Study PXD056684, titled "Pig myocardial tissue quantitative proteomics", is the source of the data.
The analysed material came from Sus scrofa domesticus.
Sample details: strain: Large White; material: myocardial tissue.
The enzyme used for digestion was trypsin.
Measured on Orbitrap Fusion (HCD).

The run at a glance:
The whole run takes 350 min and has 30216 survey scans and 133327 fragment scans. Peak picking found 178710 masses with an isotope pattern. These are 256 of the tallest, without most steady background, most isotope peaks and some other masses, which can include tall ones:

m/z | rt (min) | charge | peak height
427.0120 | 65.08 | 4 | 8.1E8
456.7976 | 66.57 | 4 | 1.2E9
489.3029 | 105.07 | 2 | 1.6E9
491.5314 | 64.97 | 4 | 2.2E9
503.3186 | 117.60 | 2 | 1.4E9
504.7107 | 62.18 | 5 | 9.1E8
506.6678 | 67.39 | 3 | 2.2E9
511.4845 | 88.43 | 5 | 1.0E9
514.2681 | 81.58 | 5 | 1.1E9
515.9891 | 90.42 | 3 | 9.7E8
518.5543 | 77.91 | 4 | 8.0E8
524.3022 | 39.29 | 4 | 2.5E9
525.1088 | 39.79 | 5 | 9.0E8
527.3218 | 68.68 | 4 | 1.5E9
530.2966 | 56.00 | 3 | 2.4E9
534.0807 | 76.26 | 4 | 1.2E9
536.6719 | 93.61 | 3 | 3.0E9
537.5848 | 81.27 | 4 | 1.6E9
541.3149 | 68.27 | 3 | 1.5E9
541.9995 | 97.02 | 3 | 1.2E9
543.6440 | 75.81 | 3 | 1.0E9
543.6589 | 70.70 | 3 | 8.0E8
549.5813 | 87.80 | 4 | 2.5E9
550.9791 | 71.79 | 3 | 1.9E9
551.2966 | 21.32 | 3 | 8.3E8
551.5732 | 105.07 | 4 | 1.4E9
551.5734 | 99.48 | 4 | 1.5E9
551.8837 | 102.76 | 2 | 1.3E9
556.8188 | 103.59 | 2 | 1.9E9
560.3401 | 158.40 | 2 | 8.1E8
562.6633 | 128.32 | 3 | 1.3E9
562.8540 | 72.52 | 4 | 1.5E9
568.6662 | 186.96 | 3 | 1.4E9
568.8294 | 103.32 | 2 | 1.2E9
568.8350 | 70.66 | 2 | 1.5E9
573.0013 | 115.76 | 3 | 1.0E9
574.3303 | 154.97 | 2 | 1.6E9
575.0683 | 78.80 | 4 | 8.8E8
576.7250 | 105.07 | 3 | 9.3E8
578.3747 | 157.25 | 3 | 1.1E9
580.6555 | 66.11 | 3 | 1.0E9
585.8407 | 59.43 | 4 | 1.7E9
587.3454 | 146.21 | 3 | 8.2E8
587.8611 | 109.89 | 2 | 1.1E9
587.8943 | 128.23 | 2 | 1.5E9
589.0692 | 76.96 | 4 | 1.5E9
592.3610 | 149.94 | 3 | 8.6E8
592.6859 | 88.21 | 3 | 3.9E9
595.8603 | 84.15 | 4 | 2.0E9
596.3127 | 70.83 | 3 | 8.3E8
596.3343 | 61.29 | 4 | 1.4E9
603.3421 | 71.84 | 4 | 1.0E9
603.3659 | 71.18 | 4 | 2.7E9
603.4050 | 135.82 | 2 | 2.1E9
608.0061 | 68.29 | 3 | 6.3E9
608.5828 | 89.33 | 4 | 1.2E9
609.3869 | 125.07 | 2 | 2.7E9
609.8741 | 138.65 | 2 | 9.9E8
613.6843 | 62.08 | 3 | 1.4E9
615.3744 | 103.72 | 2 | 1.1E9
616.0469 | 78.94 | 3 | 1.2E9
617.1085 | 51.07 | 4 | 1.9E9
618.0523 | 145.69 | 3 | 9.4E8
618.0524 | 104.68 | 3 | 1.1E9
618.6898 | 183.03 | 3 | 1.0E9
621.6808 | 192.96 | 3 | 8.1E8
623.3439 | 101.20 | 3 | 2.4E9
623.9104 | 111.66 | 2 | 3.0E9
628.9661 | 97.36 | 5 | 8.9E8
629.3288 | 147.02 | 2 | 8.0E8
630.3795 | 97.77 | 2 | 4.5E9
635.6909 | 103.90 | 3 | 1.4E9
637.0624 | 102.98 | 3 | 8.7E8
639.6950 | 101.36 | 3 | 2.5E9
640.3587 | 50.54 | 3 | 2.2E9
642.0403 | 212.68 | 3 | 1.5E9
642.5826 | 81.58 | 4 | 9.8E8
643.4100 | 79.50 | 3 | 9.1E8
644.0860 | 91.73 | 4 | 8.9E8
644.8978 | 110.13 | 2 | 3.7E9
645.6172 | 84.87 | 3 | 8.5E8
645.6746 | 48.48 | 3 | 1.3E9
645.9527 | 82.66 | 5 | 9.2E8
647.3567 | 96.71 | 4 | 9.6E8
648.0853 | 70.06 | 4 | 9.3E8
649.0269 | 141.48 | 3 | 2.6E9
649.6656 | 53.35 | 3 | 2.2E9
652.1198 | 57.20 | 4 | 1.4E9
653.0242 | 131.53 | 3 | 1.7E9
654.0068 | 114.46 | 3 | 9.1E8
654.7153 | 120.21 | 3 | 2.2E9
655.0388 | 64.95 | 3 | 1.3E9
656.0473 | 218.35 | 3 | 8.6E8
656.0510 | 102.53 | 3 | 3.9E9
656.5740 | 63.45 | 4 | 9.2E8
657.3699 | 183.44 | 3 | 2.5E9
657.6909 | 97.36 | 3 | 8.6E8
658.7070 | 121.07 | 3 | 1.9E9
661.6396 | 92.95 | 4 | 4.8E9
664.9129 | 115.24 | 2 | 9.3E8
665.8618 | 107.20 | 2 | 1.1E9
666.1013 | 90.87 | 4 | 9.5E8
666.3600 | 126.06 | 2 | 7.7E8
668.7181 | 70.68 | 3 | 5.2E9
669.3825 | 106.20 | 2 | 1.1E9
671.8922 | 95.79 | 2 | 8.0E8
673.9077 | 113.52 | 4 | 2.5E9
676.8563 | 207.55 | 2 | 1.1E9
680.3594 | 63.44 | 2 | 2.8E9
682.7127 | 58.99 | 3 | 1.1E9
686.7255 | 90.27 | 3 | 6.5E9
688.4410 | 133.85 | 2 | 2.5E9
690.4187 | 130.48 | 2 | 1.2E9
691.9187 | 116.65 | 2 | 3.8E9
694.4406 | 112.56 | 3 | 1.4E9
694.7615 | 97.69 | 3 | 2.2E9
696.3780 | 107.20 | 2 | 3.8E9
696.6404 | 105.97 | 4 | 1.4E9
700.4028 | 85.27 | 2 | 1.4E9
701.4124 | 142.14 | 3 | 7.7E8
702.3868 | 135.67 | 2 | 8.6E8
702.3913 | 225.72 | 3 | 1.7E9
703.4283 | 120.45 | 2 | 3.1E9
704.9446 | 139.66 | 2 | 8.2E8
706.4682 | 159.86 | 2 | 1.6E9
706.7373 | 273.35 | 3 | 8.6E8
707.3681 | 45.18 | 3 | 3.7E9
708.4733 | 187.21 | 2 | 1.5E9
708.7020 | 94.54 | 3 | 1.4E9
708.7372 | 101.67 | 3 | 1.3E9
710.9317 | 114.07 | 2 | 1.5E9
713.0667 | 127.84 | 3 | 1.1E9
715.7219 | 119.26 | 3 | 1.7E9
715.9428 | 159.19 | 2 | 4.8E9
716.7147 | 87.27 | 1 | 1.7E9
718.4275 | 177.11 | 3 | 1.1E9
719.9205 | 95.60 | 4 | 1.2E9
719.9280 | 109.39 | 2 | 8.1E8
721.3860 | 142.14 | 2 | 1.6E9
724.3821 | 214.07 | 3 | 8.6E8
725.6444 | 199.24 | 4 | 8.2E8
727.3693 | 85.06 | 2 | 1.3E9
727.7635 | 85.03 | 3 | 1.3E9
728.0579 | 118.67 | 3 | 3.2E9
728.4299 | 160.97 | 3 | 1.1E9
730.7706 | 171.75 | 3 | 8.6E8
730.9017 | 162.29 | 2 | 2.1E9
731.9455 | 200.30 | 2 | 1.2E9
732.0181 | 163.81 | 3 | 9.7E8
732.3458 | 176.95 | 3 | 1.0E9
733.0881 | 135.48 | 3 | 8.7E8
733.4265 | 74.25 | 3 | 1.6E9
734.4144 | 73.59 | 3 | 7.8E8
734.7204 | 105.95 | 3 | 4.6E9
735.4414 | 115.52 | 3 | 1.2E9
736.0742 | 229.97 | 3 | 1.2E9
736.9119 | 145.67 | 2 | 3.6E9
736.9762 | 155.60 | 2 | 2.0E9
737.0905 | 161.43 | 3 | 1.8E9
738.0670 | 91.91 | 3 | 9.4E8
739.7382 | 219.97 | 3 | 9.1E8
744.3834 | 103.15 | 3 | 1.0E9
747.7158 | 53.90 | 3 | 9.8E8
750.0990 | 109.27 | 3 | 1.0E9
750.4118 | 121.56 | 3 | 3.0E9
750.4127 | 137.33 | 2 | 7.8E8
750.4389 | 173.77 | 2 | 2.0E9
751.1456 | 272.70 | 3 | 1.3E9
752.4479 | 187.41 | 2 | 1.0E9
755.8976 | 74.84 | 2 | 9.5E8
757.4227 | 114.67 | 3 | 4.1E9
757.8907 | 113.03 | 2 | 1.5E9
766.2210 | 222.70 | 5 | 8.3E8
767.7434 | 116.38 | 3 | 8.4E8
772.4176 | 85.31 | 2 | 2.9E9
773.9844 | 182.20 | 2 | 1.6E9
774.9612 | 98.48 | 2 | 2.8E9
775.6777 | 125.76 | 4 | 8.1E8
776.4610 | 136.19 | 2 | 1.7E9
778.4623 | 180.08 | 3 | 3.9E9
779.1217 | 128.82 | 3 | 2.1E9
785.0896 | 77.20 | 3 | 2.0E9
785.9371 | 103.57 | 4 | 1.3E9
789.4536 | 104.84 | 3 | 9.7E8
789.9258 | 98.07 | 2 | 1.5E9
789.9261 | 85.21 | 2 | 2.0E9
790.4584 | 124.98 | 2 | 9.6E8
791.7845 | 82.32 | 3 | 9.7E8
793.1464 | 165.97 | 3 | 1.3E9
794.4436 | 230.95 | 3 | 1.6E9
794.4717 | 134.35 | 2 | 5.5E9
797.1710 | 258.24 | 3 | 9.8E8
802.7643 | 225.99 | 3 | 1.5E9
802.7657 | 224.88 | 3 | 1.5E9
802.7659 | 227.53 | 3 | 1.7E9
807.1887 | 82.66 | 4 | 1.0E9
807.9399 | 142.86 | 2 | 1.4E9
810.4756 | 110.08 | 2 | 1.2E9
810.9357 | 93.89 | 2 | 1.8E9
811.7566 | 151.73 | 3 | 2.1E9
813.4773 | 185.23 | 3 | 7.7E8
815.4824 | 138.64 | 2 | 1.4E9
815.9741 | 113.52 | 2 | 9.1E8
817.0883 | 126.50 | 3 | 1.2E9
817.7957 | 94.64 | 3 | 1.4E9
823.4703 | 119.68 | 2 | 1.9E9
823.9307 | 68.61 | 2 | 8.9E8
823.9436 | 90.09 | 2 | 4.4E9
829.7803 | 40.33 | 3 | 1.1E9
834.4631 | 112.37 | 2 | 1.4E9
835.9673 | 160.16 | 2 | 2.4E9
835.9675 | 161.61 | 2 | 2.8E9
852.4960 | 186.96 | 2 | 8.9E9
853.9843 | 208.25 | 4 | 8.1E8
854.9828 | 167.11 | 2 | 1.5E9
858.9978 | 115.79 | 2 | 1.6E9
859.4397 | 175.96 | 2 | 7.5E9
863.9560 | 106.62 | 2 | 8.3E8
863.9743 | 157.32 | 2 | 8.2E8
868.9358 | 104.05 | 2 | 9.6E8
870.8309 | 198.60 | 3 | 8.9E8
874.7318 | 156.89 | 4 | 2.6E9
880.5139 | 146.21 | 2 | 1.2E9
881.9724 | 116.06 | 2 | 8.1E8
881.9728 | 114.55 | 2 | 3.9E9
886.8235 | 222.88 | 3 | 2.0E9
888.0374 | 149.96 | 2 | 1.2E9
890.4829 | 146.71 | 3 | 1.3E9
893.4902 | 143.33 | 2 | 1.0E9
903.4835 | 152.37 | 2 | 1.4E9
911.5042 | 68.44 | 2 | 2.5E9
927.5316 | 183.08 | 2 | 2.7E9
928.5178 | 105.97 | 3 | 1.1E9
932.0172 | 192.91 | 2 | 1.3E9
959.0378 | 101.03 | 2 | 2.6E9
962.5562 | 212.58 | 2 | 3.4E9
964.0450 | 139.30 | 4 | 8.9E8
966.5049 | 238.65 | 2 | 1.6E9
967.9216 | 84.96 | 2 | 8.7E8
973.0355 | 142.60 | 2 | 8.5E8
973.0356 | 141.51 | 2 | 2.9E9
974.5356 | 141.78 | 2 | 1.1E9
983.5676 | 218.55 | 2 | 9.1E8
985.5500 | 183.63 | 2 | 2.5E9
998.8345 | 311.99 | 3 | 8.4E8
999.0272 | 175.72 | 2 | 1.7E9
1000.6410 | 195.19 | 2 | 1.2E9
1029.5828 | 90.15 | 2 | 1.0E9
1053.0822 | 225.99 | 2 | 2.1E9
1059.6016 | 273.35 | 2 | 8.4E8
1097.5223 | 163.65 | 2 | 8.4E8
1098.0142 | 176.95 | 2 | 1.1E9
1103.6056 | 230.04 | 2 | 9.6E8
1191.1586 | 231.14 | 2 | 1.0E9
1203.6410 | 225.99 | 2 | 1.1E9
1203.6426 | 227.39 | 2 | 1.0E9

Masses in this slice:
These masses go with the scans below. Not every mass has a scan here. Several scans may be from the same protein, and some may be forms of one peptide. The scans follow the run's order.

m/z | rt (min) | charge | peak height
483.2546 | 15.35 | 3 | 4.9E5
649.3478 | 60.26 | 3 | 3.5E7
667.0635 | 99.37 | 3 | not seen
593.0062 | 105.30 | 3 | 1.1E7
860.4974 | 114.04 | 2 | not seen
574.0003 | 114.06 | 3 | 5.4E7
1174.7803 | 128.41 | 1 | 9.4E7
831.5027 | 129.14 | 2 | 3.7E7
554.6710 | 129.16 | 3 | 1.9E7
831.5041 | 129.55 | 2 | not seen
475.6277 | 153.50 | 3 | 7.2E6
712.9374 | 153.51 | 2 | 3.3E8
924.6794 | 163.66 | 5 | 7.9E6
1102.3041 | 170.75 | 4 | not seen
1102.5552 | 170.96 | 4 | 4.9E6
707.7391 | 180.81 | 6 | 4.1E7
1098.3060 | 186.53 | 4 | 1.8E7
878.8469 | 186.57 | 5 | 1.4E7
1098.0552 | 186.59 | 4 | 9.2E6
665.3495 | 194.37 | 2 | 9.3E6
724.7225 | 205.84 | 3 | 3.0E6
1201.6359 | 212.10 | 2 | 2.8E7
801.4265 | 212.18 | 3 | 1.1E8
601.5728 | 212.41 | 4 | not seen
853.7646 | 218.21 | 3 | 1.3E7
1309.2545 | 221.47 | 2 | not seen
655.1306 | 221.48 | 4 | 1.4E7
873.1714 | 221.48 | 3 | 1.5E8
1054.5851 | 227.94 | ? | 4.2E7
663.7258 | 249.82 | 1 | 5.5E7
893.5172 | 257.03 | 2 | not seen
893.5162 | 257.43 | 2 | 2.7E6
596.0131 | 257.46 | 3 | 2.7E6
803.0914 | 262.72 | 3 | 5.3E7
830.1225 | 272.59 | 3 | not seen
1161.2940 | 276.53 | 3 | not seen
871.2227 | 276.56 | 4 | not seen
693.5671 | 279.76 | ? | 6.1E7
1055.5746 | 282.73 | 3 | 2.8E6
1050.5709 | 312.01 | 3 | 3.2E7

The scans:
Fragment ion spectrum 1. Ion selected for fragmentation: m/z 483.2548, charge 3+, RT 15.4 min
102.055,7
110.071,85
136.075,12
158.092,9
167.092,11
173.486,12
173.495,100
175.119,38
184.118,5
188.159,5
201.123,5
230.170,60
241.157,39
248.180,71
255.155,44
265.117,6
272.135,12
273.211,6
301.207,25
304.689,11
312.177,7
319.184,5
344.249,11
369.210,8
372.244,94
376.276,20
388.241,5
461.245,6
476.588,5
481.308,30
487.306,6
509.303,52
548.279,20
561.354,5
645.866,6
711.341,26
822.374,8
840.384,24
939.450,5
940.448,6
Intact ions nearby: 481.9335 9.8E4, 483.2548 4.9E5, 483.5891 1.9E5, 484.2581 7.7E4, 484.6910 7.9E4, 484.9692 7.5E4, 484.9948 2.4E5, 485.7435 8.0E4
Ranking:
  (+229.16)-AAHVEYSTANR, 99%
Labelled peaks: 372.244 [b2], 110.071 [H immonium], 230.170 [intact tag], 509.303 [b3], 255.155 [b3^2], 175.119 [y1], 481.308 [a3], 711.341 [y6], 301.207 [b1], 840.384 [y7], 548.279 [y5], 136.075 [Y immonium], 272.135 [y2-NH3], 344.249 [a2], 304.689 [b4^2], 158.092 [y1-NH3], 369.210 [b5^2], 822.374 [y7-H2O], 102.055 [E immonium], 273.211 [a1], 461.245 [y4], 940.448 [y8 isotope], 939.450 [y8]

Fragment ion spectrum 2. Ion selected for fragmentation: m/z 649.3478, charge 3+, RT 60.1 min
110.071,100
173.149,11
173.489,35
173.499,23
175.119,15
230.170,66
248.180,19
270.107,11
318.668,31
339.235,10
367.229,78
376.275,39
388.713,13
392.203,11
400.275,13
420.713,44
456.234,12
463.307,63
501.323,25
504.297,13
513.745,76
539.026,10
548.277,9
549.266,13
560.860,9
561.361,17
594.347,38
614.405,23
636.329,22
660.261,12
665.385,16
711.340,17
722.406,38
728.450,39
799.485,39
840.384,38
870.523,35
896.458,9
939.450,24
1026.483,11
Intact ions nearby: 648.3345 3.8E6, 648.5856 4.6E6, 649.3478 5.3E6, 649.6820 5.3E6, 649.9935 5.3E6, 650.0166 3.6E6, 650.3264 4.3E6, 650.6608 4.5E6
Against scan 1, this peptide measures about 498.28 Da heavier. Recurring here: scan 1's y1, y5, y6, y7 and y8. Moved by the same mass, divided by the ion's charge: that scan's b1 to 799.485 (b6 here), b2 to 870.523 (b7 here), b3^2 to 504.297 (b8^2 here).
Ranking:
  (+229.16)-GITINAAHVEYSTANR, 99%
Labelled peaks: 110.071 [H immonium], 230.170 [intact tag], 799.485 [b6], 728.450 [b5], 840.384 [y7], 870.523 [b7], 501.323 [b3], 939.450 [y8], 614.405 [b4], 711.340 [y6], 175.119 [y1], 400.275 [b2], 504.297 [b8^2], 548.277 [y5]
Probably co-isolated: (+229.16)-HPGDFGADAQGAMSK(+229.16)/3 at m/z 649.66, with 376.275 [y1], 463.307 [y2], 594.347 [y3], 636.329 [b4], 665.385 [y4], 722.406 [y5], 1026.483 [b8]

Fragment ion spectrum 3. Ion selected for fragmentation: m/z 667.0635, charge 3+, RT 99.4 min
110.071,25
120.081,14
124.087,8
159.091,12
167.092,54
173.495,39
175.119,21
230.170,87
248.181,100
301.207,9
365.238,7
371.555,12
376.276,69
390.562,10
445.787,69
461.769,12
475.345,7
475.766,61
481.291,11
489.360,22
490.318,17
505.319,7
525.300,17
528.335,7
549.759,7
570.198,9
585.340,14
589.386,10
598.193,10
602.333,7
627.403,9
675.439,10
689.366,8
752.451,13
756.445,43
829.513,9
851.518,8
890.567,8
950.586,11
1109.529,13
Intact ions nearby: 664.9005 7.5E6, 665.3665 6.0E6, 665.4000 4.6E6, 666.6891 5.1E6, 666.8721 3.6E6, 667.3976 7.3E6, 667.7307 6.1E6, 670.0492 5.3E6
Ranking:
  (+229.16)-QIGVEH(+57.02)VVVYVNK(+229.16), 75%
  another sequence or form, 25%
Labelled peaks: 230.170 [intact tag], 376.276 [y1], 475.766 [b6^2], 756.445 [b5], 110.071 [H immonium], 490.318 [y2], 525.300 [b7^2], 752.451 [y4], 950.586 [y6], 589.386 [y3], 627.403 [b4], 851.518 [y5], 528.335 [b3]

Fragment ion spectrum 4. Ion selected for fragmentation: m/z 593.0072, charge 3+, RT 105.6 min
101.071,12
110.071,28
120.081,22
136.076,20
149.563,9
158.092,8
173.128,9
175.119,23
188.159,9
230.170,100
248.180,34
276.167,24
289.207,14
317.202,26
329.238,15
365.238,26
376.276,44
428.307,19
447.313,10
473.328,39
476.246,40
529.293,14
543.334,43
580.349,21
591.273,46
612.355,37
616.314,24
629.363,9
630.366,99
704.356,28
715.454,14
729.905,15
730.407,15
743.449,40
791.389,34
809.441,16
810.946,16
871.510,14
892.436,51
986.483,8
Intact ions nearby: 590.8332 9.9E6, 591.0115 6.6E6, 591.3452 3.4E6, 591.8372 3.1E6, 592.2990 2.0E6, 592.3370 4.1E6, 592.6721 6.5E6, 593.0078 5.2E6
Ranking:
  (+229.16)-TVVTGIEMFH(+57.02)K(+229.16), 25%
  another sequence or form, 75%
Labelled peaks: 230.170 [intact tag], 376.276 [y1], 110.071 [H immonium], 616.314 [y8-NH3^2], 120.081 [F immonium]

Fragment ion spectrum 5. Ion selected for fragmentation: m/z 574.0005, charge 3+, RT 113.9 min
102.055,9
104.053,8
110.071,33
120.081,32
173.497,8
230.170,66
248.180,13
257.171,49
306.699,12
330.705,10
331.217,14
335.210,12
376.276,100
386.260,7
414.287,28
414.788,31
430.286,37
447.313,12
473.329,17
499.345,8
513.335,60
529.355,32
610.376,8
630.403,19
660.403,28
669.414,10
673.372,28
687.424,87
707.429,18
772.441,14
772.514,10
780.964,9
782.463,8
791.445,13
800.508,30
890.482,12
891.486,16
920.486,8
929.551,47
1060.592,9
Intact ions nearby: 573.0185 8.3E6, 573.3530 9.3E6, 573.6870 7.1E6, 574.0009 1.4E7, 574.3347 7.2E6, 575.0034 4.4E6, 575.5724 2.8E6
Ranking:
  (+229.16)-TVVTGIEMFHK(+229.16), 99%
Labelled peaks: 376.276 [y1], 687.424 [b5], 230.170 [intact tag], 513.335 [y2], 257.171 [y2^2], 929.551 [b7], 430.286 [b2], 110.071 [H immonium], 120.081 [F immonium], 529.355 [b3], 800.508 [b6], 660.403 [y3], 630.403 [b4], 331.217 [b1], 791.445 [y4], 669.414 [b5-H2O], 330.705 [y3^2], 772.514 [a6], 102.055 [E immonium], 1060.592 [b8], 104.053 [M immonium], 920.486 [y5]

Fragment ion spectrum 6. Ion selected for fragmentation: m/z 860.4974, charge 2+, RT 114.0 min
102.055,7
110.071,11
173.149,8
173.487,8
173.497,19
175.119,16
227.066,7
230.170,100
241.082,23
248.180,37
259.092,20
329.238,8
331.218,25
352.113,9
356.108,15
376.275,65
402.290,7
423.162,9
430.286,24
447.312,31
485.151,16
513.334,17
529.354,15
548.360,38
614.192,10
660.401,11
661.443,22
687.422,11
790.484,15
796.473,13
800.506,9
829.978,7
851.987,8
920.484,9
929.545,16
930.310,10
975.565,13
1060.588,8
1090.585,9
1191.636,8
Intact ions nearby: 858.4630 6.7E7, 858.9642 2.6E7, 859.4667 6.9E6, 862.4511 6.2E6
The same neutral mass as scan 5, in a different charge state and at about the same time. The peaks in common include scan 5's b5, b6, b7, b8, y1, y2, y3 and y5.
Ranking:
  (+229.16)-TVVTGIEMFHK(+229.16), 99%
Labelled peaks: 230.170 [intact tag], 376.275 [y1], 331.218 [b1], 430.286 [b2], 513.334 [y2], 929.545 [b7], 529.354 [b3], 687.422 [b5], 660.401 [y3], 110.071 [H immonium], 800.506 [b6], 1090.585 [y7], 920.484 [y5], 1191.636 [y8], 1060.588 [b8], 851.987 [precursor-NH3^2], 402.290 [a2], 102.055 [E immonium]

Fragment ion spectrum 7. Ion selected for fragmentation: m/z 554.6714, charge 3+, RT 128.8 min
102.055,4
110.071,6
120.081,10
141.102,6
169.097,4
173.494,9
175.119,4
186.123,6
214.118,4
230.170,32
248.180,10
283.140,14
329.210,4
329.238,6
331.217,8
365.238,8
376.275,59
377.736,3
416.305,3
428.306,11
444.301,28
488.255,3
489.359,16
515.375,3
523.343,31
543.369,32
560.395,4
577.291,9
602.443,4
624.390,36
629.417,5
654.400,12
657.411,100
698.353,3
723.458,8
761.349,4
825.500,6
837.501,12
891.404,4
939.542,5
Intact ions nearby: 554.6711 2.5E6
Ranking:
  (+229.16)-TLVNPANVTFK(+229.16), 99%
Labelled peaks: 657.411 [b4], 376.275 [y1], 624.390 [y3], 543.369 [b3], 230.170 [intact tag], 523.343 [y2], 444.301 [b2], 283.140 [int(NPA)], 837.501 [y5], 120.081 [F immonium], 331.217 [b1], 723.458 [y4], 825.500 [b6], 141.102 [int(PA-CO)], 186.123 [int(VN-CO)], 629.417 [a4], 939.542 [b7], 169.097 [int(PA)], 214.118 [int(VN)], 515.375 [a3], 416.305 [a2]

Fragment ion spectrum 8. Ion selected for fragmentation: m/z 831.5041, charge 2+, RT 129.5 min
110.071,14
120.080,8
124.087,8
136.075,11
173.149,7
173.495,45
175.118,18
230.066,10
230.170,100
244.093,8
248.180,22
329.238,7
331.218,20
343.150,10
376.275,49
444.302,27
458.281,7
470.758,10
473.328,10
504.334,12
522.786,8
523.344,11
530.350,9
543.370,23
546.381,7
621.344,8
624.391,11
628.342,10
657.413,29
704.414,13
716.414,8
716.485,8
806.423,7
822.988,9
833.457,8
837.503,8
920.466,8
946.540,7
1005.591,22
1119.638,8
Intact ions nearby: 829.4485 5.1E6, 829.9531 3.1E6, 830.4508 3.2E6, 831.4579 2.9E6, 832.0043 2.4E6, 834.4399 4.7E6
Same neutral mass as scan 7, in a different charge state. Recurring here: scan 7's b1, b2, b3, b4, y1, y2, y3 and y5.
Ranking:
  (+229.16)-TLVNPANVTFK(+229.16), 99%
Labelled peaks: 230.170 [intact tag], 376.275 [y1], 657.413 [b4], 444.302 [b2], 543.370 [b3], 1005.591 [y7], 331.218 [b1], 624.391 [y3], 523.344 [y2], 822.988 [precursor-NH3^2], 120.080 [F immonium], 1119.638 [y8], 837.503 [y5]

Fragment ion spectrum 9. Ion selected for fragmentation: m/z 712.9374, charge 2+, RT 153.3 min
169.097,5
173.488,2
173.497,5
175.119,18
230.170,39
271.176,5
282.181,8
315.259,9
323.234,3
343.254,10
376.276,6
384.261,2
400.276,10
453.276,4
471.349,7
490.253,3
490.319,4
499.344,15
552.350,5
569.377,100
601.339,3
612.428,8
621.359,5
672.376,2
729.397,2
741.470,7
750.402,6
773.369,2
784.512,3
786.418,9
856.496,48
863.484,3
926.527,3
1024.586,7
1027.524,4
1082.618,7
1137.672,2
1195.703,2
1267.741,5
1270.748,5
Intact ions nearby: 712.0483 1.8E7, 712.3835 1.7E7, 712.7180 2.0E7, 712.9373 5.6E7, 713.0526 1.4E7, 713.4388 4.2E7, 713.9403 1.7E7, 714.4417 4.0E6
Ranking:
  (+229.16)-LGVIEDPALIR, 99%
Labelled peaks: 569.377 [y5], 856.496 [b6], 230.170 [intact tag], 175.119 [y1], 499.344 [b3], 343.254 [b1], 400.276 [b2], 315.259 [a1], 612.428 [b4], 282.181 [int(PAL)], 741.470 [b5], 471.349 [a3], 1024.586 [b8], 1082.618 [y10], 552.350 [y5-NH3], 169.097 [int(PA)], 271.176 [y2-NH3], 926.527 [y8], 384.261 [y3-NH3], 1137.672 [b9]

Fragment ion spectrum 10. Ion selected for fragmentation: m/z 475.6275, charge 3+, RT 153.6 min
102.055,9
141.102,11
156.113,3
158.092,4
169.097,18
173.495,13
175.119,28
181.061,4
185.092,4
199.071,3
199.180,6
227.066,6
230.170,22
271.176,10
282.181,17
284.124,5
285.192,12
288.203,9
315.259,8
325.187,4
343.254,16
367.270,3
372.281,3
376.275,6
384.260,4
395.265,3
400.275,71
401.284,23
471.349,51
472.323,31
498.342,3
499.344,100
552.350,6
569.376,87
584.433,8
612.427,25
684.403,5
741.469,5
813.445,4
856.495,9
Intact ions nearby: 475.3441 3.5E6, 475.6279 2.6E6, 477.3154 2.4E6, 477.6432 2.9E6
Same neutral mass as scan 9, at another charge and at about the same time. Shared peaks include scan 9's b1, b2, b3, b4, b5, b6, y1 and y5.
Ranking:
  (+229.16)-LGVIEDPALIR, 99%
Labelled peaks: 499.344 [b3], 569.376 [y5], 400.275 [b2], 471.349 [a3], 472.323 [y4], 175.119 [y1], 612.427 [b4], 401.284 [y3], 230.170 [intact tag], 169.097 [int(PA)], 282.181 [int(PAL)], 343.254 [b1], 285.192 [y5^2], 141.102 [int(PA-CO)], 271.176 [y2-NH3], 856.495 [b6], 102.055 [E immonium], 288.203 [y2], 315.259 [a1], 584.433 [a4], 552.350 [y5-NH3], 684.403 [y6], 741.469 [b5], 284.124 [int(DPA)], 384.260 [y3-NH3], 158.092 [y1-NH3], 813.445 [y7], 372.281 [a2], 395.265 [int(PALI)]

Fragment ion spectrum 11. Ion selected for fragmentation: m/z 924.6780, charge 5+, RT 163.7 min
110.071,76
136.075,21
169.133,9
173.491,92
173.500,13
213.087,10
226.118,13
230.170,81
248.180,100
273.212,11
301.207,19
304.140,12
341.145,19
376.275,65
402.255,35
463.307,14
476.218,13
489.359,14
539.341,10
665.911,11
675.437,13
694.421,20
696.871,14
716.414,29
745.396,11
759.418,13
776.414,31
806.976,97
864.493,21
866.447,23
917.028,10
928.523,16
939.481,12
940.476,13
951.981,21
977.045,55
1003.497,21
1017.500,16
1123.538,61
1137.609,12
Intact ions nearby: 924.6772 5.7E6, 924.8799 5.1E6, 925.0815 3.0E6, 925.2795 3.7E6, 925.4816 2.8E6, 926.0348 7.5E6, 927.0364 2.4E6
Ranking:
  (+229.16)-ATPYNYPVPLRDDGNMPDVPSHPQDPQGPSLEWLK(+229.16)NL at M+3, 55%
  another sequence or form, 45%
Labelled peaks: 230.170 [intact tag], 110.071 [H immonium], 1123.538 [b18^2], 402.255 [b2], 776.414 [b5], 866.447 [b13^2], 136.075 [Y immonium], 951.981 [b15^2], 301.207 [b1], 341.145 [int(PQD)], 1017.500 [b16^2], 940.476 [b6 isotope], 939.481 [b6], 273.212 [a1]

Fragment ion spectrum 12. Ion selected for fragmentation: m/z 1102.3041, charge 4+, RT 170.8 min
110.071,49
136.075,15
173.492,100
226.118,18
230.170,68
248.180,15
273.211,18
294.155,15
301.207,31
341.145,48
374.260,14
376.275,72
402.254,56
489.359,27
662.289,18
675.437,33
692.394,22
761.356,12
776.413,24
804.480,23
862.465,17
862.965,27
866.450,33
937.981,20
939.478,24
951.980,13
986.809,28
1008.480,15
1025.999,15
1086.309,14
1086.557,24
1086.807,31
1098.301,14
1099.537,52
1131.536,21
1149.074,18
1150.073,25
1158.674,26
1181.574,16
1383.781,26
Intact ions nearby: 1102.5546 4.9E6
Ranking:
  (+229.16)-ATPYNYPVPLRDDGNM(+15.99)PDVPSHPQDPQGPSLEWLK(+229.16) at M+1, 65%
  (+229.16)-ATPYNYPVPLRDDGNMP(+15.99)DVPSHPQDPQGPSLEWLK(+229.16) at M+1, 20%
  another sequence or form, 15%
The doubt is over which residue is modified.
Labelled peaks for the leading candidate: 376.275 [y1], 230.170 [intact tag], 402.254 [b2], 110.071 [H immonium], 341.145 [int(PQD)], 675.437 [y3], 866.450 [b13^2], 301.207 [b1], 862.965 [y13^2 isotope], 489.359 [y2], 1383.781 [y10], 1158.674 [y8], 776.413 [b5], 939.478 [b6], 804.480 [y4], 692.394 [y10^2], 1131.536 [b18^2], 273.211 [a1], 226.118 [int(PQ)], 662.289 [int(PSHPQD)], 862.465 [y13^2], 136.075 [Y immonium], 374.260 [a2], 951.980 [b15^2]

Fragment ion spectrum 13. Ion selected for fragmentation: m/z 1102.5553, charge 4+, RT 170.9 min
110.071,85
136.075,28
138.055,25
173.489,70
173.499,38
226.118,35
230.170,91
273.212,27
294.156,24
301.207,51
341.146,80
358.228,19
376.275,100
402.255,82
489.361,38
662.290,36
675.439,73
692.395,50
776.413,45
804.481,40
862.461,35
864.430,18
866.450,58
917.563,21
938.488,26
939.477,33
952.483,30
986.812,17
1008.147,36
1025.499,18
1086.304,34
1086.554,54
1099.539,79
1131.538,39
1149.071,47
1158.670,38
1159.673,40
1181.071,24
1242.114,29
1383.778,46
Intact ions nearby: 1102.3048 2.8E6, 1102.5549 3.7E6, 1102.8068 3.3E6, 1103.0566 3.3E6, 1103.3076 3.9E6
Ranking:
  (+229.16)-ATPYNYPVPLRDDGNM(+15.99)PDVPSHPQDPQGPSLEWLK(+229.16) at M+2, 85%
  another sequence or form, 15%
Labelled peaks: 376.275 [y1], 230.170 [intact tag], 110.071 [H immonium], 402.255 [b2], 341.146 [int(PQD)], 675.439 [y3], 866.450 [b13^2], 301.207 [b1], 692.395 [y10^2], 1383.778 [y10], 776.413 [b5], 1159.673 [y8 isotope], 804.481 [y4], 1131.538 [b18^2], 489.361 [y2], 1158.670 [y8], 1008.147 [b25^3], 662.290 [int(PSHPQD)], 226.118 [int(PQ)], 862.461 [y13^2], 939.477 [b6], 136.075 [Y immonium], 273.212 [a1], 1181.071 [b19^2], 917.563 [y5], 1025.499 [b16^2]

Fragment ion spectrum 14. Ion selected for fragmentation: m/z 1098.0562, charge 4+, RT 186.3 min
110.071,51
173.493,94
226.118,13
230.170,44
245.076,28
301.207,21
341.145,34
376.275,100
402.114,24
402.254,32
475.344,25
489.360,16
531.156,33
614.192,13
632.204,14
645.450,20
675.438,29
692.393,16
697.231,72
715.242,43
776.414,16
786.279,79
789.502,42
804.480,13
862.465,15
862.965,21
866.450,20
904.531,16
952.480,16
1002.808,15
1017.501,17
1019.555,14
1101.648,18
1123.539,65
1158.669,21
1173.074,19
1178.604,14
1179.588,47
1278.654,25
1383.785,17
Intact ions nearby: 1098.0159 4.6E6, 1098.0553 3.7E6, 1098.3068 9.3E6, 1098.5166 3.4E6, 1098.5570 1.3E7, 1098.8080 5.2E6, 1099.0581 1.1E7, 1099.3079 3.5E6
Ranking:
  (+229.16)-ATPYNYPVPLRDDGNMPDVPSHPQDPQGPSLEWLK(+229.16), 90%
Labelled peaks: 376.275 [y1], 1123.539 [b18^2], 110.071 [H immonium], 230.170 [intact tag], 341.145 [int(PQD)], 402.254 [b2], 675.438 [y3], 301.207 [b1], 862.965 [y13^2 isotope], 1158.669 [y8], 866.450 [b13^2], 1173.074 [b19^2], 1101.648 [y7], 1383.785 [y10], 1017.501 [b16^2], 776.414 [b5], 489.360 [y2], 692.393 [y10^2], 862.465 [y13^2], 1002.808 [b25^3], 1178.604 [y19^2], 226.118 [int(PQ)], 804.480 [y4]

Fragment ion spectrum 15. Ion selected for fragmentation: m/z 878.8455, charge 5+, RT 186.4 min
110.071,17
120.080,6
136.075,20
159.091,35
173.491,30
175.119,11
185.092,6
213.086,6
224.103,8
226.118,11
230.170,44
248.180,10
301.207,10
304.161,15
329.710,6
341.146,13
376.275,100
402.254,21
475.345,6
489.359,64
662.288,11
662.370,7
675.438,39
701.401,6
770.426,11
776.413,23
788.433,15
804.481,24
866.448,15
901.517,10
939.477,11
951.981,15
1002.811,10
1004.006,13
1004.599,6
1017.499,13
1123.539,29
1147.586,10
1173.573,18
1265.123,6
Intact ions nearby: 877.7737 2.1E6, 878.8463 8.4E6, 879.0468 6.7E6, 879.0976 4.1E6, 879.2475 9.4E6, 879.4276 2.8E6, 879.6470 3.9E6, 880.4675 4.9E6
Ranking:
  (+229.16)-ATPYNYPVPLRDDGNMPDVPSHPQDPQGPSLEWLK(+229.16) at M+1, 85%
  another sequence or form, 15%
Labelled peaks: 376.275 [y1], 489.359 [y2], 230.170 [intact tag], 675.438 [y3], 159.091 [W immonium], 1123.539 [b18^2], 804.481 [y4], 776.413 [b5], 402.254 [b2], 136.075 [Y immonium], 110.071 [H immonium], 866.448 [b13^2], 951.981 [b15^2], 1017.499 [b16^2], 341.146 [int(PQD)], 939.477 [b6], 662.288 [int(PSHPQD)], 226.118 [int(PQ)], 301.207 [b1], 1002.811 [b25^3], 662.370 [b4], 329.710 [y3-NH3^2], 185.092 [int(PS)], 1004.599 [y6], 1265.123 [b21^2], 213.086 [int(PD)]

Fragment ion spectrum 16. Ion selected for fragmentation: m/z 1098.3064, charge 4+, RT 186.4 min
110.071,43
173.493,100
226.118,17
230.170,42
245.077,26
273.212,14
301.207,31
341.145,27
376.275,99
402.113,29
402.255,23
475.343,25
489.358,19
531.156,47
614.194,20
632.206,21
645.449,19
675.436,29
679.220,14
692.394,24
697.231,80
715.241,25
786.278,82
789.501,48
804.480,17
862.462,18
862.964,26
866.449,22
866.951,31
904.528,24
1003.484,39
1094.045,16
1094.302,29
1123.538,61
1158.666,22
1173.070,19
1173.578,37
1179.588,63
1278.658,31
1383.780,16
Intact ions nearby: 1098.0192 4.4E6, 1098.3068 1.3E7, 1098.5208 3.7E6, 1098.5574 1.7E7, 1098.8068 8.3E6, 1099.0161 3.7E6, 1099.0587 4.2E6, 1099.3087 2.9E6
Ranking:
  (+229.16)-ATPYNYPVPLRDDGNMPDVPSHPQDPQGPSLEWLK(+229.16) at M+1, 90%
Labelled peaks: 376.275 [y1], 1123.538 [b18^2], 110.071 [H immonium], 230.170 [intact tag], 1173.578 [b19^2 isotope], 301.207 [b1], 866.951 [b13^2 isotope], 675.436 [y3], 341.145 [int(PQD)], 862.964 [y13^2 isotope], 692.394 [y10^2], 402.255 [b2], 1158.666 [y8], 866.449 [b13^2], 1173.070 [b19^2], 489.358 [y2], 862.462 [y13^2], 804.480 [y4], 1383.780 [y10], 273.212 [a1]

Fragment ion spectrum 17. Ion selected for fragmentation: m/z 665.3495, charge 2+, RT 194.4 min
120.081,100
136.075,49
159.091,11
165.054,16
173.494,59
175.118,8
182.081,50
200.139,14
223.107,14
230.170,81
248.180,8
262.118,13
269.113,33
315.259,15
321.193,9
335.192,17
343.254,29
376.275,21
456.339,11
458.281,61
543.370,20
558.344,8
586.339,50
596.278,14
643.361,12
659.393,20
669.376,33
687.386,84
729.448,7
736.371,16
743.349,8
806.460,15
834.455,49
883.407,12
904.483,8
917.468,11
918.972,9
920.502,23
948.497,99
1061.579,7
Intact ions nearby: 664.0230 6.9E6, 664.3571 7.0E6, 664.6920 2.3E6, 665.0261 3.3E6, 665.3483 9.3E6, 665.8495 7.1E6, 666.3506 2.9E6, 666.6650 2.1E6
Ranking:
  (+229.16)-LDQTFNISY, 99%
Labelled peaks: 120.081 [F immonium], 948.497 [b6], 687.386 [b4], 230.170 [intact tag], 458.281 [b2], 586.339 [b3], 182.081 [y1], 136.075 [Y immonium], 834.455 [b5], 269.113 [y2], 669.376 [b4-H2O], 343.254 [b1], 920.502 [a6], 659.393 [a4], 315.259 [a1], 806.460 [a5], 262.118 [int(FN)], 558.344 [a3], 1061.579 [b7]

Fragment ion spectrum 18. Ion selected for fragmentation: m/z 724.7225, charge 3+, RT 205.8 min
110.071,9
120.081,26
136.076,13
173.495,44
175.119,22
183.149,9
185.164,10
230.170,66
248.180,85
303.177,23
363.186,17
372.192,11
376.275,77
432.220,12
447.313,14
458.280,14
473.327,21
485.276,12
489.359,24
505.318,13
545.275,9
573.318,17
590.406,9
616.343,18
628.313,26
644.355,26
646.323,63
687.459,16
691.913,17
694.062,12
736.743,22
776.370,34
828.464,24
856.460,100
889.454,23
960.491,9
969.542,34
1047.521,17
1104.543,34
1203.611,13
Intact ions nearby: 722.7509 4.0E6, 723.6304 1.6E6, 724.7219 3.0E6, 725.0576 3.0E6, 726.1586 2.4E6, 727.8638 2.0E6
Ranking:
  (+229.16)-GEETPIIVGSALC(+57.02)ALEQR, 99%
Labelled peaks: 856.460 [b6], 230.170 [intact tag], 646.323 [b4], 776.370 [y6], 1104.543 [y10], 969.542 [b7], 628.313 [b4-H2O], 828.464 [a6], 889.454 [y7], 303.177 [y2], 175.119 [y1], 616.343 [y5], 1047.521 [y9], 1203.611 [y11], 432.220 [y3], 960.491 [y8], 545.275 [b3]

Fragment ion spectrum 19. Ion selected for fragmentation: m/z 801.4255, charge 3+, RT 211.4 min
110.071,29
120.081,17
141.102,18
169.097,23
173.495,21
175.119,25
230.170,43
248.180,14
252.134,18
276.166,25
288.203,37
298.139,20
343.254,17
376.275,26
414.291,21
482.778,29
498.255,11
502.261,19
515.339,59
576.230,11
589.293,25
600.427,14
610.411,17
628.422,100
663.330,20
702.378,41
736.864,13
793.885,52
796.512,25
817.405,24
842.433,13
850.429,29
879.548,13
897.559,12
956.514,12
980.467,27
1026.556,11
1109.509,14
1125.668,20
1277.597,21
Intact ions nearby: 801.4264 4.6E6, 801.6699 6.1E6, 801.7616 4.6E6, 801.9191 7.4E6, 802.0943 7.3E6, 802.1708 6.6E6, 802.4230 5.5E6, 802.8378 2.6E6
Ranking:
  (+229.16)-LATLPATLDPAEYDISPETR, 99%
Labelled peaks: 628.422 [b4], 515.339 [b3], 230.170 [intact tag], 702.378 [y6], 980.467 [y8], 796.512 [b6], 589.293 [y5], 175.119 [y1], 276.166 [y2], 817.405 [y7], 169.097 [int(PA)], 414.291 [b2], 1277.597 [y11], 298.139 [int(PAE)], 1125.668 [b9], 502.261 [y4], 141.102 [int(PA-CO)], 343.254 [b1], 610.411 [b4-H2O], 1109.509 [y9], 600.427 [a4], 879.548 [b7-H2O], 897.559 [b7], 498.255 [int(PATLD)], 576.230 [int(PAEYD)]

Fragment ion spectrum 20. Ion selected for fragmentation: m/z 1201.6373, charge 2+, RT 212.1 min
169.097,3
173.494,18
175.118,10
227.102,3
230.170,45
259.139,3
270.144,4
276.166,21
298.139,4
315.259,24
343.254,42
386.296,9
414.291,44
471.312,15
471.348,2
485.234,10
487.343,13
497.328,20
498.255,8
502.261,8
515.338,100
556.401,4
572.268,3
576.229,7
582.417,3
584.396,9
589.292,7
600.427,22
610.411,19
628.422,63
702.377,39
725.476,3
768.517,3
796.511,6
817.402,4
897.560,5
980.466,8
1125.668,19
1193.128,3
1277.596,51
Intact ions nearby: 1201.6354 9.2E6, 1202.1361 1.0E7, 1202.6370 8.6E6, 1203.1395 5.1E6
Same neutral mass as scan 19, in a different charge state. Shared peaks include scan 19's y1, y2, y4, y5, y6, y7, y8 and y11.
Ranking:
  (+229.16)-LATLPATLDPAEYDISPETR, 99%
Labelled peaks: 515.338 [b3], 628.422 [b4], 1277.596 [y11], 230.170 [intact tag], 414.291 [b2], 343.254 [b1], 702.377 [y6], 315.259 [a1], 600.427 [a4], 276.166 [y2], 497.328 [b3-H2O], 610.411 [b4-H2O], 1125.668 [b9], 487.343 [a3], 485.234 [y4-NH3], 175.118 [y1], 386.296 [a2], 502.261 [y4], 980.466 [y8], 498.255 [int(PATLD)], 576.229 [int(PAEYD)], 589.292 [y5], 796.511 [b6], 897.560 [b7], 270.144 [int(PAT)], 298.139 [int(PAE)], 817.402 [y7], 1193.128 [precursor-NH3^2], 169.097 [int(PA)], 572.268 [y5-NH3], 725.476 [b5], 259.139 [y2-NH3], 768.517 [a6], 227.102 [int(PE)]

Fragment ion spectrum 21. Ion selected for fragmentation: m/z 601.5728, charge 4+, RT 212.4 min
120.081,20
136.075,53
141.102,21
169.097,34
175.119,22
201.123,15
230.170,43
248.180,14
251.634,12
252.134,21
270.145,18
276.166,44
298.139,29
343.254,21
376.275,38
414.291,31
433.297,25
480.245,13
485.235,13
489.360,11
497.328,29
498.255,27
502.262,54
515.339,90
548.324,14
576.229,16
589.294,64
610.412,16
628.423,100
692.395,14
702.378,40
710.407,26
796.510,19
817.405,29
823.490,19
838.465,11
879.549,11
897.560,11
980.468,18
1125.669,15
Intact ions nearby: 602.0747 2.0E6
Ranking:
  (+229.16)-LATLPATLDPAEYDISPETR at M+1, 99%
Labelled peaks: 628.423 [b4], 515.339 [b3], 589.294 [y5], 502.262 [y4], 136.075 [Y immonium], 276.166 [y2], 230.170 [intact tag], 702.378 [y6], 169.097 [int(PA)], 414.291 [b2], 497.328 [b3-H2O], 817.405 [y7], 298.139 [int(PAE)], 498.255 [int(PATLD)], 175.119 [y1], 141.102 [int(PA-CO)], 343.254 [b1], 252.134 [int(PAT-H2O)], 796.510 [b6], 270.145 [int(PAT)], 980.468 [y8], 610.412 [b4-H2O], 576.229 [int(PAEYD)], 1125.669 [b9], 201.123 [int(IS)], 485.235 [y4-NH3], 251.634 [y4^2], 879.549 [b7-H2O], 897.560 [b7]

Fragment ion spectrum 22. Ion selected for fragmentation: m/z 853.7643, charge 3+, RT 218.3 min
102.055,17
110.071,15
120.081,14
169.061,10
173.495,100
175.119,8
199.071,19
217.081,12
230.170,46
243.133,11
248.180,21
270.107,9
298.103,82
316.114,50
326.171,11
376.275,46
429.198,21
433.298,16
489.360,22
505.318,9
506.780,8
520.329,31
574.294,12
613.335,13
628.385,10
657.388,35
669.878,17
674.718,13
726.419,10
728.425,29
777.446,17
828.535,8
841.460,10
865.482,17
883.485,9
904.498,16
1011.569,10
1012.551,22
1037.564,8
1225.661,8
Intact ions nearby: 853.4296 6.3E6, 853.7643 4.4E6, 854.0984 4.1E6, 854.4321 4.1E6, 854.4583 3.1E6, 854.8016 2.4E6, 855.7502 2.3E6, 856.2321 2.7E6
Ranking: unknown

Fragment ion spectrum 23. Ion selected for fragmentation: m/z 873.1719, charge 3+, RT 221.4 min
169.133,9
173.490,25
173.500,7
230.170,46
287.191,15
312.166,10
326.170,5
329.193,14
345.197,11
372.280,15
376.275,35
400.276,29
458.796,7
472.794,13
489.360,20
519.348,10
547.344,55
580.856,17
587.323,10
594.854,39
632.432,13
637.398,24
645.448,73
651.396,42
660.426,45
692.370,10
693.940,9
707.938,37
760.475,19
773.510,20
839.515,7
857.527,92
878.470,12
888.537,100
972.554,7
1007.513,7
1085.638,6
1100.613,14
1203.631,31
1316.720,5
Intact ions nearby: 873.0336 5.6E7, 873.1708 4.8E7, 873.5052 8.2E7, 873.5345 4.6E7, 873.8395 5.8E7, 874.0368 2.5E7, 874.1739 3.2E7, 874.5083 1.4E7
Ranking:
  (+229.16)-DLEK(+229.16)PFLLPVESVYSIPGR, 99%
Labelled peaks: 230.170 [intact tag], 651.396 [b7^2], 594.854 [b6^2], 707.938 [b8^2], 1203.631 [y11], 329.193 [y3], 472.794 [b4^2], 878.470 [y8], 345.197 [b1], 692.370 [y6], 312.166 [y3-NH3], 587.323 [b3], 1007.513 [y9], 326.170 [int(PVE)], 1316.720 [y12]

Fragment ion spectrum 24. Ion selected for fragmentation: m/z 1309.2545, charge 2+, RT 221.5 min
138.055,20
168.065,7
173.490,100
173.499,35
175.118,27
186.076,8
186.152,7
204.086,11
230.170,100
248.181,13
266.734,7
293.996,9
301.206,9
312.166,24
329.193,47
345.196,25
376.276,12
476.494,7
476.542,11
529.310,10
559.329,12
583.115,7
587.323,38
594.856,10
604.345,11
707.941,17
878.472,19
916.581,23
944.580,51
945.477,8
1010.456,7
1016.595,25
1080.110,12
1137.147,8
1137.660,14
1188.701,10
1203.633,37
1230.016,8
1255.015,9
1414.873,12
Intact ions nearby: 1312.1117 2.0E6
The same neutral mass as scan 23, at another charge and at about the same time. Shared peaks include scan 23's b1, b3, y3, y8 and y11.
Ranking:
  (+229.16)-DLEK(+229.16)PFLLPVESVYSIPGR, 99%
Labelled peaks: 230.170 [intact tag], 944.580 [b4], 329.193 [y3], 587.323 [b3], 1203.633 [y11], 175.118 [y1], 345.196 [b1], 312.166 [y3-NH3], 916.581 [a4], 878.472 [y8], 1080.110 [b15-NH3^2], 1414.873 [b8], 559.329 [a3], 529.310 [y5], 1188.701 [b6], 1137.147 [y18^2]

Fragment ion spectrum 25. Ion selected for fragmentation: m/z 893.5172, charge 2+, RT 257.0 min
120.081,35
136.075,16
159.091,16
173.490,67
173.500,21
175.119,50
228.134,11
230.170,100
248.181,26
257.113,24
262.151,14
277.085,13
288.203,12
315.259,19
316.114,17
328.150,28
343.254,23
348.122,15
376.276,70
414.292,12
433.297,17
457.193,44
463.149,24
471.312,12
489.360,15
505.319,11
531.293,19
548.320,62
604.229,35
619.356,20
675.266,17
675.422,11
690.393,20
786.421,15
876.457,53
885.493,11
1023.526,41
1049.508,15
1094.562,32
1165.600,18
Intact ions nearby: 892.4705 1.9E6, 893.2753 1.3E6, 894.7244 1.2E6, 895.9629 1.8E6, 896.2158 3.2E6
Ranking:
  (+229.16)-LAGVTALSC(+57.02)WLPLR, 90%
Labelled peaks: 230.170 [intact tag], 175.119 [y1], 343.254 [b1], 315.259 [a1], 159.091 [W immonium], 471.312 [b3], 288.203 [y2], 414.292 [b2]

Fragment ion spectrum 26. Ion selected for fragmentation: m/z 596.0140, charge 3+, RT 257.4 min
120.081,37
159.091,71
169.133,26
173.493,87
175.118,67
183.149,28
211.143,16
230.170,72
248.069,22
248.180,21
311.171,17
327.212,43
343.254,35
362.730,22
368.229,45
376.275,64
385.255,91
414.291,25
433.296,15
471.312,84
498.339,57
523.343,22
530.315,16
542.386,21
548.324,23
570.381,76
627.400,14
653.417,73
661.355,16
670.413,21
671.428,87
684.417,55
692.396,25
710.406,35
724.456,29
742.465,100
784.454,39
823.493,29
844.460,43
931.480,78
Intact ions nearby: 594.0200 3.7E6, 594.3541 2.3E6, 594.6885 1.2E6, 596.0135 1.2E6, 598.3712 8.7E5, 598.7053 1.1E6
The same neutral mass as scan 25, at another charge and at about the same time. Shared peaks include scan 25's b1, b2, b3 and y1.
Ranking:
  (+229.16)-LAGVTALSC(+57.02)WLPLR, 99%
Labelled peaks: 742.465 [b6], 385.255 [y3], 671.428 [b5], 471.312 [b3], 931.480 [y7], 570.381 [b4], 653.417 [b5-H2O], 230.170 [intact tag], 159.091 [W immonium], 175.118 [y1], 498.339 [y4], 684.417 [y5], 368.229 [y3-NH3], 343.254 [b1], 724.456 [b6-H2O], 183.149 [int(LP-CO)], 414.291 [b2], 248.069 [int(SC(+57.02))], 542.386 [a4], 211.143 [int(LP)]

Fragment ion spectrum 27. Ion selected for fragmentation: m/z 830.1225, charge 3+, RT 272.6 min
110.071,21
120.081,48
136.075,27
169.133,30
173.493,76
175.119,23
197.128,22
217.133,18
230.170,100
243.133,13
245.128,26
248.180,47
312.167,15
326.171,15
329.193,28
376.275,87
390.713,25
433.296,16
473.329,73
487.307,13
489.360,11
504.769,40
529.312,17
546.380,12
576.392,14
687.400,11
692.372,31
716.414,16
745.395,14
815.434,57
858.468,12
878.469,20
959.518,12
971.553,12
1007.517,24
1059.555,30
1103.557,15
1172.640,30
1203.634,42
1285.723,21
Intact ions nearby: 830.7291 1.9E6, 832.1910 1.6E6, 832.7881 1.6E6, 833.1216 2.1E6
Compared with scan 23, the neutral mass is about 129.15 Da lighter. Shared peaks include that scan's y3, y6, y8, y9 and y11.
Ranking:
  (+229.16)-DLEK(+100.02)PFLLPVESVYSIPGR, 90%
Labelled peaks: 230.170 [intact tag], 815.434 [b4], 120.081 [F immonium], 1203.634 [y11], 692.372 [y6], 1172.640 [b7], 1059.555 [b6], 329.193 [y3], 136.075 [Y immonium], 1007.517 [y9], 175.119 [y1], 1285.723 [b8], 878.469 [y8], 529.312 [y5], 326.171 [int(PVE)], 312.167 [y3-NH3]

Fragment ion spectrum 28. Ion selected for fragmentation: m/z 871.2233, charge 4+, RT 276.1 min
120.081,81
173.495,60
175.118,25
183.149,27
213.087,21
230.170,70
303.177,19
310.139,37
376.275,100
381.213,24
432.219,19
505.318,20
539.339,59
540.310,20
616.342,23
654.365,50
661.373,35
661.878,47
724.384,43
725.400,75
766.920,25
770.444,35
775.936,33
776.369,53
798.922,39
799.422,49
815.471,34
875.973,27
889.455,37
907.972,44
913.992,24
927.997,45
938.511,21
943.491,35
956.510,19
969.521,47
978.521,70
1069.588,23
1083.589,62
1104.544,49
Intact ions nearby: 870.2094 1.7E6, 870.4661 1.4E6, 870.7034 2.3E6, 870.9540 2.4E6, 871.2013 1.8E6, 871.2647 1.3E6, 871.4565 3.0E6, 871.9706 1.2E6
Against scan 18, this peptide measures about 1309.72 Da heavier. The peaks in common include scan 18's y1, y2, y3, y5, y6, y7 and y10.
Ranking:
  (+229.16)-ELLTEFGYK(+229.16)GEETPIIVGSALC(+57.02)ALEQR, 99%
Labelled peaks: 120.081 [F immonium], 978.521 [b13^2], 230.170 [intact tag], 1083.589 [b15^2], 776.369 [y6], 1104.544 [y10], 969.521 [b13-H2O^2], 927.997 [b12^2], 889.455 [y7], 943.491 [y17^2], 770.444 [b9^2], 815.471 [b5], 175.118 [y1], 616.342 [y5], 432.219 [y3], 303.177 [y2]

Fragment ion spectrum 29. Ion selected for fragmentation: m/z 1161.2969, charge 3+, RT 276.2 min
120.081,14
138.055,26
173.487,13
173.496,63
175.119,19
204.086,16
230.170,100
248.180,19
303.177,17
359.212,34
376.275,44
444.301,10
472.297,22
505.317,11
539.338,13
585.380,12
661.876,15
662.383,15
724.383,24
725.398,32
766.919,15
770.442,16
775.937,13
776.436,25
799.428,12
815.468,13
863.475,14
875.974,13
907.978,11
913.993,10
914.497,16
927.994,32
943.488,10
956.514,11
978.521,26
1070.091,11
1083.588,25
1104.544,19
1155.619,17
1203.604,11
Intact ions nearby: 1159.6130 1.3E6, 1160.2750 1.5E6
The same neutral mass as scan 28, at another charge and at about the same time. The peaks in common include scan 28's b9^2, b12^2, b13^2, b15^2, y1, y2, y10 and y17^2.
Ranking:
  (+229.16)-ELLTEFGYK(+229.16)GEETPIIVGSALC(+57.02)ALEQR, 99%
Labelled peaks: 230.170 [intact tag], 359.212 [b1], 927.994 [b12^2], 978.521 [b13^2], 1083.588 [b15^2], 472.297 [b2], 175.119 [y1], 1104.544 [y10], 1155.619 [precursor-NH3^3], 303.177 [y2], 770.442 [b9^2], 863.475 [b11^2], 120.081 [F immonium], 815.468 [b5], 585.380 [b3], 1203.604 [y11], 943.488 [y17^2], 444.301 [a2]

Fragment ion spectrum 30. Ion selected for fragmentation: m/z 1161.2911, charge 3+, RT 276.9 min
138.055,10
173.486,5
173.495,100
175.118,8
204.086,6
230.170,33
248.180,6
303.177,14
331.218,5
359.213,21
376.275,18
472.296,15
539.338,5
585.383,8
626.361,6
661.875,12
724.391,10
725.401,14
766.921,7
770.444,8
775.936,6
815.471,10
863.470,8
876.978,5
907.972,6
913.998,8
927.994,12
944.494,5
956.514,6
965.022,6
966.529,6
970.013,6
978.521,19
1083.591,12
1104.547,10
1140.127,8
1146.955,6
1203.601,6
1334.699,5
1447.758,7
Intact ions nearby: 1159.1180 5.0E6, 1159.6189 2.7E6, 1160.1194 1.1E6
Same neutral mass as scan 28, at another charge. Shared peaks include that scan's b5, b9^2, b12^2, b13^2, b15^2, y1, y2 and y10.
Ranking:
  (+229.16)-ELLTEFGYK(+229.16)GEETPIIVGSALC(+57.02)ALEQR, 99%
Labelled peaks: 230.170 [intact tag], 359.213 [b1], 978.521 [b13^2], 472.296 [b2], 303.177 [y2], 1083.591 [b15^2], 927.994 [b12^2], 1104.547 [y10], 815.471 [b5], 1140.127 [b16^2], 770.444 [b9^2], 863.470 [b11^2], 175.118 [y1], 585.383 [b3], 1203.601 [y11], 970.013 [b13-NH3^2], 331.218 [a1]

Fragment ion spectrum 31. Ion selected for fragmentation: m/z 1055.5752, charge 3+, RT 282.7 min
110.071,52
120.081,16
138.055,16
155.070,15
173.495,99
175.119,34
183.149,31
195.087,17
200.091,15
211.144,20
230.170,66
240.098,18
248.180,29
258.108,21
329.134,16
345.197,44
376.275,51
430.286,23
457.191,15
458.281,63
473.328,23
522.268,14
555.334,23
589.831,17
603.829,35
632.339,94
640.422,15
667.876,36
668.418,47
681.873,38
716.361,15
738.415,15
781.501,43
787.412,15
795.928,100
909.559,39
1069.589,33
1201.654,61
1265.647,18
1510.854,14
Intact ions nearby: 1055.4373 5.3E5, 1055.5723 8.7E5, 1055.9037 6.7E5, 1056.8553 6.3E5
Ranking:
  (+229.16)-DIPILQC(+57.02)HGVLDPLVPLM(+15.99)FGSLTVER, 99%
Labelled peaks: 795.928 [b12^2], 632.339 [b9^2], 230.170 [intact tag], 458.281 [b2], 1201.654 [y11-CH4SO], 110.071 [H immonium], 668.418 [b4], 345.197 [b1], 781.501 [b5], 909.559 [b6], 681.873 [b10^2], 603.829 [b8^2], 175.119 [y1], 1069.589 [b7], 183.149 [int(IP-CO)], 555.334 [b3], 430.286 [a2], 211.144 [int(IP)], 1265.647 [y11], 195.087 [int(HG)], 120.081 [F immonium], 738.415 [b11^2], 640.422 [a4], 787.412 [b12-NH3^2], 1510.854 [y14-CH4SO]

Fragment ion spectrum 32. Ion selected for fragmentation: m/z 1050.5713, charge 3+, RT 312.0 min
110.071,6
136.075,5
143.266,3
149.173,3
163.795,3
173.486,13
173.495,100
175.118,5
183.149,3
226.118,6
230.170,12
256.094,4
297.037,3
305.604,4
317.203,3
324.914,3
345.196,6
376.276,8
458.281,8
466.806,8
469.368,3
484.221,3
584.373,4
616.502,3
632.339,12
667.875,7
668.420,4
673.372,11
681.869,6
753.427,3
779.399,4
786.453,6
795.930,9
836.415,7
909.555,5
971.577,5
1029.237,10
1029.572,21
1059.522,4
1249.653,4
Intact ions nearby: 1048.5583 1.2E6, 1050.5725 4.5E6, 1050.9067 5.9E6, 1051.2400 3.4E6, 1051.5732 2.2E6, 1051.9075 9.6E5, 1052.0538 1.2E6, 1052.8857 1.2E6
Ranking:
  (+229.16)-DIPILQC(+57.02)HGVLDPLVPLMFGSLTVER at M+1, 90%
Labelled peaks: 230.170 [intact tag], 632.339 [b9^2], 673.372 [b10-NH3^2], 795.930 [b12^2], 458.281 [b2], 681.869 [b10^2], 345.196 [b1], 110.071 [H immonium], 175.118 [y1], 909.555 [b6], 1249.653 [y11], 668.420 [b4], 317.203 [a1]

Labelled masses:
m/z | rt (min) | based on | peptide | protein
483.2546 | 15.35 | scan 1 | (+229.16)-AAHVEYSTANR | Elongation factor Tu (A0A4X1UAP2)
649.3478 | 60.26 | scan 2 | (+229.16)-GITINAAHVEYSTANR | Elongation factor Tu (A0A4X1UAP2)
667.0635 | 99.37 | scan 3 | (+229.16)-QIGVEH(+57.02)VVVYVNK(+229.16) (uncertain) | Elongation factor Tu (A0A4X1UAP2), if the peptide is right
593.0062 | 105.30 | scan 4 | (+229.16)-TVVTGIEMFH(+57.02)K(+229.16) (only a guess) | Elongation factor Tu (A0A4X1UAP2), if the peptide is right
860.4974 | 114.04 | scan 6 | (+229.16)-TVVTGIEMFHK(+229.16) | Elongation factor Tu (A0A4X1UAP2)
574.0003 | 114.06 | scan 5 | (+229.16)-TVVTGIEMFHK(+229.16) | Elongation factor Tu (A0A4X1UAP2)
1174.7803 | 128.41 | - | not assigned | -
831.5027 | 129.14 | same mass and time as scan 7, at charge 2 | (+229.16)-TLVNPANVTFK(+229.16) | LYPLA1
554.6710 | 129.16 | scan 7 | (+229.16)-TLVNPANVTFK(+229.16) | LYPLA1
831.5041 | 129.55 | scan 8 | (+229.16)-TLVNPANVTFK(+229.16) | LYPLA1
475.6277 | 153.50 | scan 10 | (+229.16)-LGVIEDPALIR | NDUFB4
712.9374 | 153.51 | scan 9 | (+229.16)-LGVIEDPALIR | NDUFB4
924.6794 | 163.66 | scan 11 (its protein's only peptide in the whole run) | (+229.16)-ATPYNYPVPLRDDGNMPDVPSHPQDPQGPSLEWLK(+229.16)NL at M+3 (uncertain) | NDUFA3, if the peptide is right (rests on one peptide)
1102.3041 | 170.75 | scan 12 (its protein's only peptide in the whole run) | (+229.16)-ATPYNYPVPLRDDGNM(+15.99)PDVPSHPQDPQGPSLEWLK(+229.16) at M+1 (site uncertain) | NDUFA3 (rests on one peptide)
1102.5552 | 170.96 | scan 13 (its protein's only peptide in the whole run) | (+229.16)-ATPYNYPVPLRDDGNM(+15.99)PDVPSHPQDPQGPSLEWLK(+229.16) at M+2 | NDUFA3 (rests on one peptide)
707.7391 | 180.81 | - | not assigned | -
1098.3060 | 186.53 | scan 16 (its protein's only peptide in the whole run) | (+229.16)-ATPYNYPVPLRDDGNMPDVPSHPQDPQGPSLEWLK(+229.16) at M+1 | NDUFA3 (rests on one peptide)
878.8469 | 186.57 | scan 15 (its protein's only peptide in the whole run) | (+229.16)-ATPYNYPVPLRDDGNMPDVPSHPQDPQGPSLEWLK(+229.16) at M+1 | NDUFA3 (rests on one peptide)
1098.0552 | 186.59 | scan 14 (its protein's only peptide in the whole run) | (+229.16)-ATPYNYPVPLRDDGNMPDVPSHPQDPQGPSLEWLK(+229.16) | NDUFA3 (rests on one peptide)
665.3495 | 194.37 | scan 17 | (+229.16)-LDQTFNISY | NDUFB4
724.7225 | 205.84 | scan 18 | (+229.16)-GEETPIIVGSALC(+57.02)ALEQR | Elongation factor Tu (A0A4X1UAP2)
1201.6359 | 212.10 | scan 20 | (+229.16)-LATLPATLDPAEYDISPETR | NDUFB4
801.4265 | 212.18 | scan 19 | (+229.16)-LATLPATLDPAEYDISPETR | NDUFB4
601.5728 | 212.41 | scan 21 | (+229.16)-LATLPATLDPAEYDISPETR at M+1 | NDUFB4
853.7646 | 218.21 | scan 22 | not assigned | -
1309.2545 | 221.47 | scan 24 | (+229.16)-DLEK(+229.16)PFLLPVESVYSIPGR | Elongation factor Tu (A0A4X1UAP2)
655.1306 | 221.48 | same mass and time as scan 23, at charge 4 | (+229.16)-DLEK(+229.16)PFLLPVESVYSIPGR | Elongation factor Tu (A0A4X1UAP2)
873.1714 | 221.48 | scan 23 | (+229.16)-DLEK(+229.16)PFLLPVESVYSIPGR | Elongation factor Tu (A0A4X1UAP2)
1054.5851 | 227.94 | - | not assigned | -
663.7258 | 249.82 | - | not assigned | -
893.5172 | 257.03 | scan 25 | (+229.16)-LAGVTALSC(+57.02)WLPLR | LYPLA1
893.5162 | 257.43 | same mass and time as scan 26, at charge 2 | (+229.16)-LAGVTALSC(+57.02)WLPLR | LYPLA1
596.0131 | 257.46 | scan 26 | (+229.16)-LAGVTALSC(+57.02)WLPLR | LYPLA1
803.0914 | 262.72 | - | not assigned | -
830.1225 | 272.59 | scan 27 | (+229.16)-DLEK(+100.02)PFLLPVESVYSIPGR | Elongation factor Tu (A0A4X1UAP2)
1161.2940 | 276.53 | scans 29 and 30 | (+229.16)-ELLTEFGYK(+229.16)GEETPIIVGSALC(+57.02)ALEQR | Elongation factor Tu (A0A4X1UAP2)
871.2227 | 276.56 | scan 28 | (+229.16)-ELLTEFGYK(+229.16)GEETPIIVGSALC(+57.02)ALEQR | Elongation factor Tu (A0A4X1UAP2)
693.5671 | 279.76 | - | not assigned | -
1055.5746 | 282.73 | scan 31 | (+229.16)-DIPILQC(+57.02)HGVLDPLVPLM(+15.99)FGSLTVER | LYPLA1
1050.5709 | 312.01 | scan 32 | (+229.16)-DIPILQC(+57.02)HGVLDPLVPLMFGSLTVER at M+1 | LYPLA1

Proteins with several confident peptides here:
- Scans 1, 2, 5, 6, 18, 23, 24, 27, 28, 29 and 30: 6 peptides of Elongation factor Tu (A0A4X1UAP2). These scans cover residues 228-243, 324-350, 376-394 and 424-434 of its 575 residues. Scans 3 and 4 may belong here too.
- Scans 7, 8, 25, 26, 31 and 32: 3 peptides of Acyl-protein thioesterase 1 (LYPLA1, A0A0B8RTH9). These scans cover residues 136-149, 163-188 and 191-201 of its 230 residues.
- Scans 9, 10, 17, 19, 20 and 21: 3 peptides of NADH dehydrogenase [ubiquinone] 1 beta subcomplex subunit 4 (NDUFB4, A0A8D1I4J9). These scans cover residues 11-30, 57-67 and 121-129 of its 129 residues.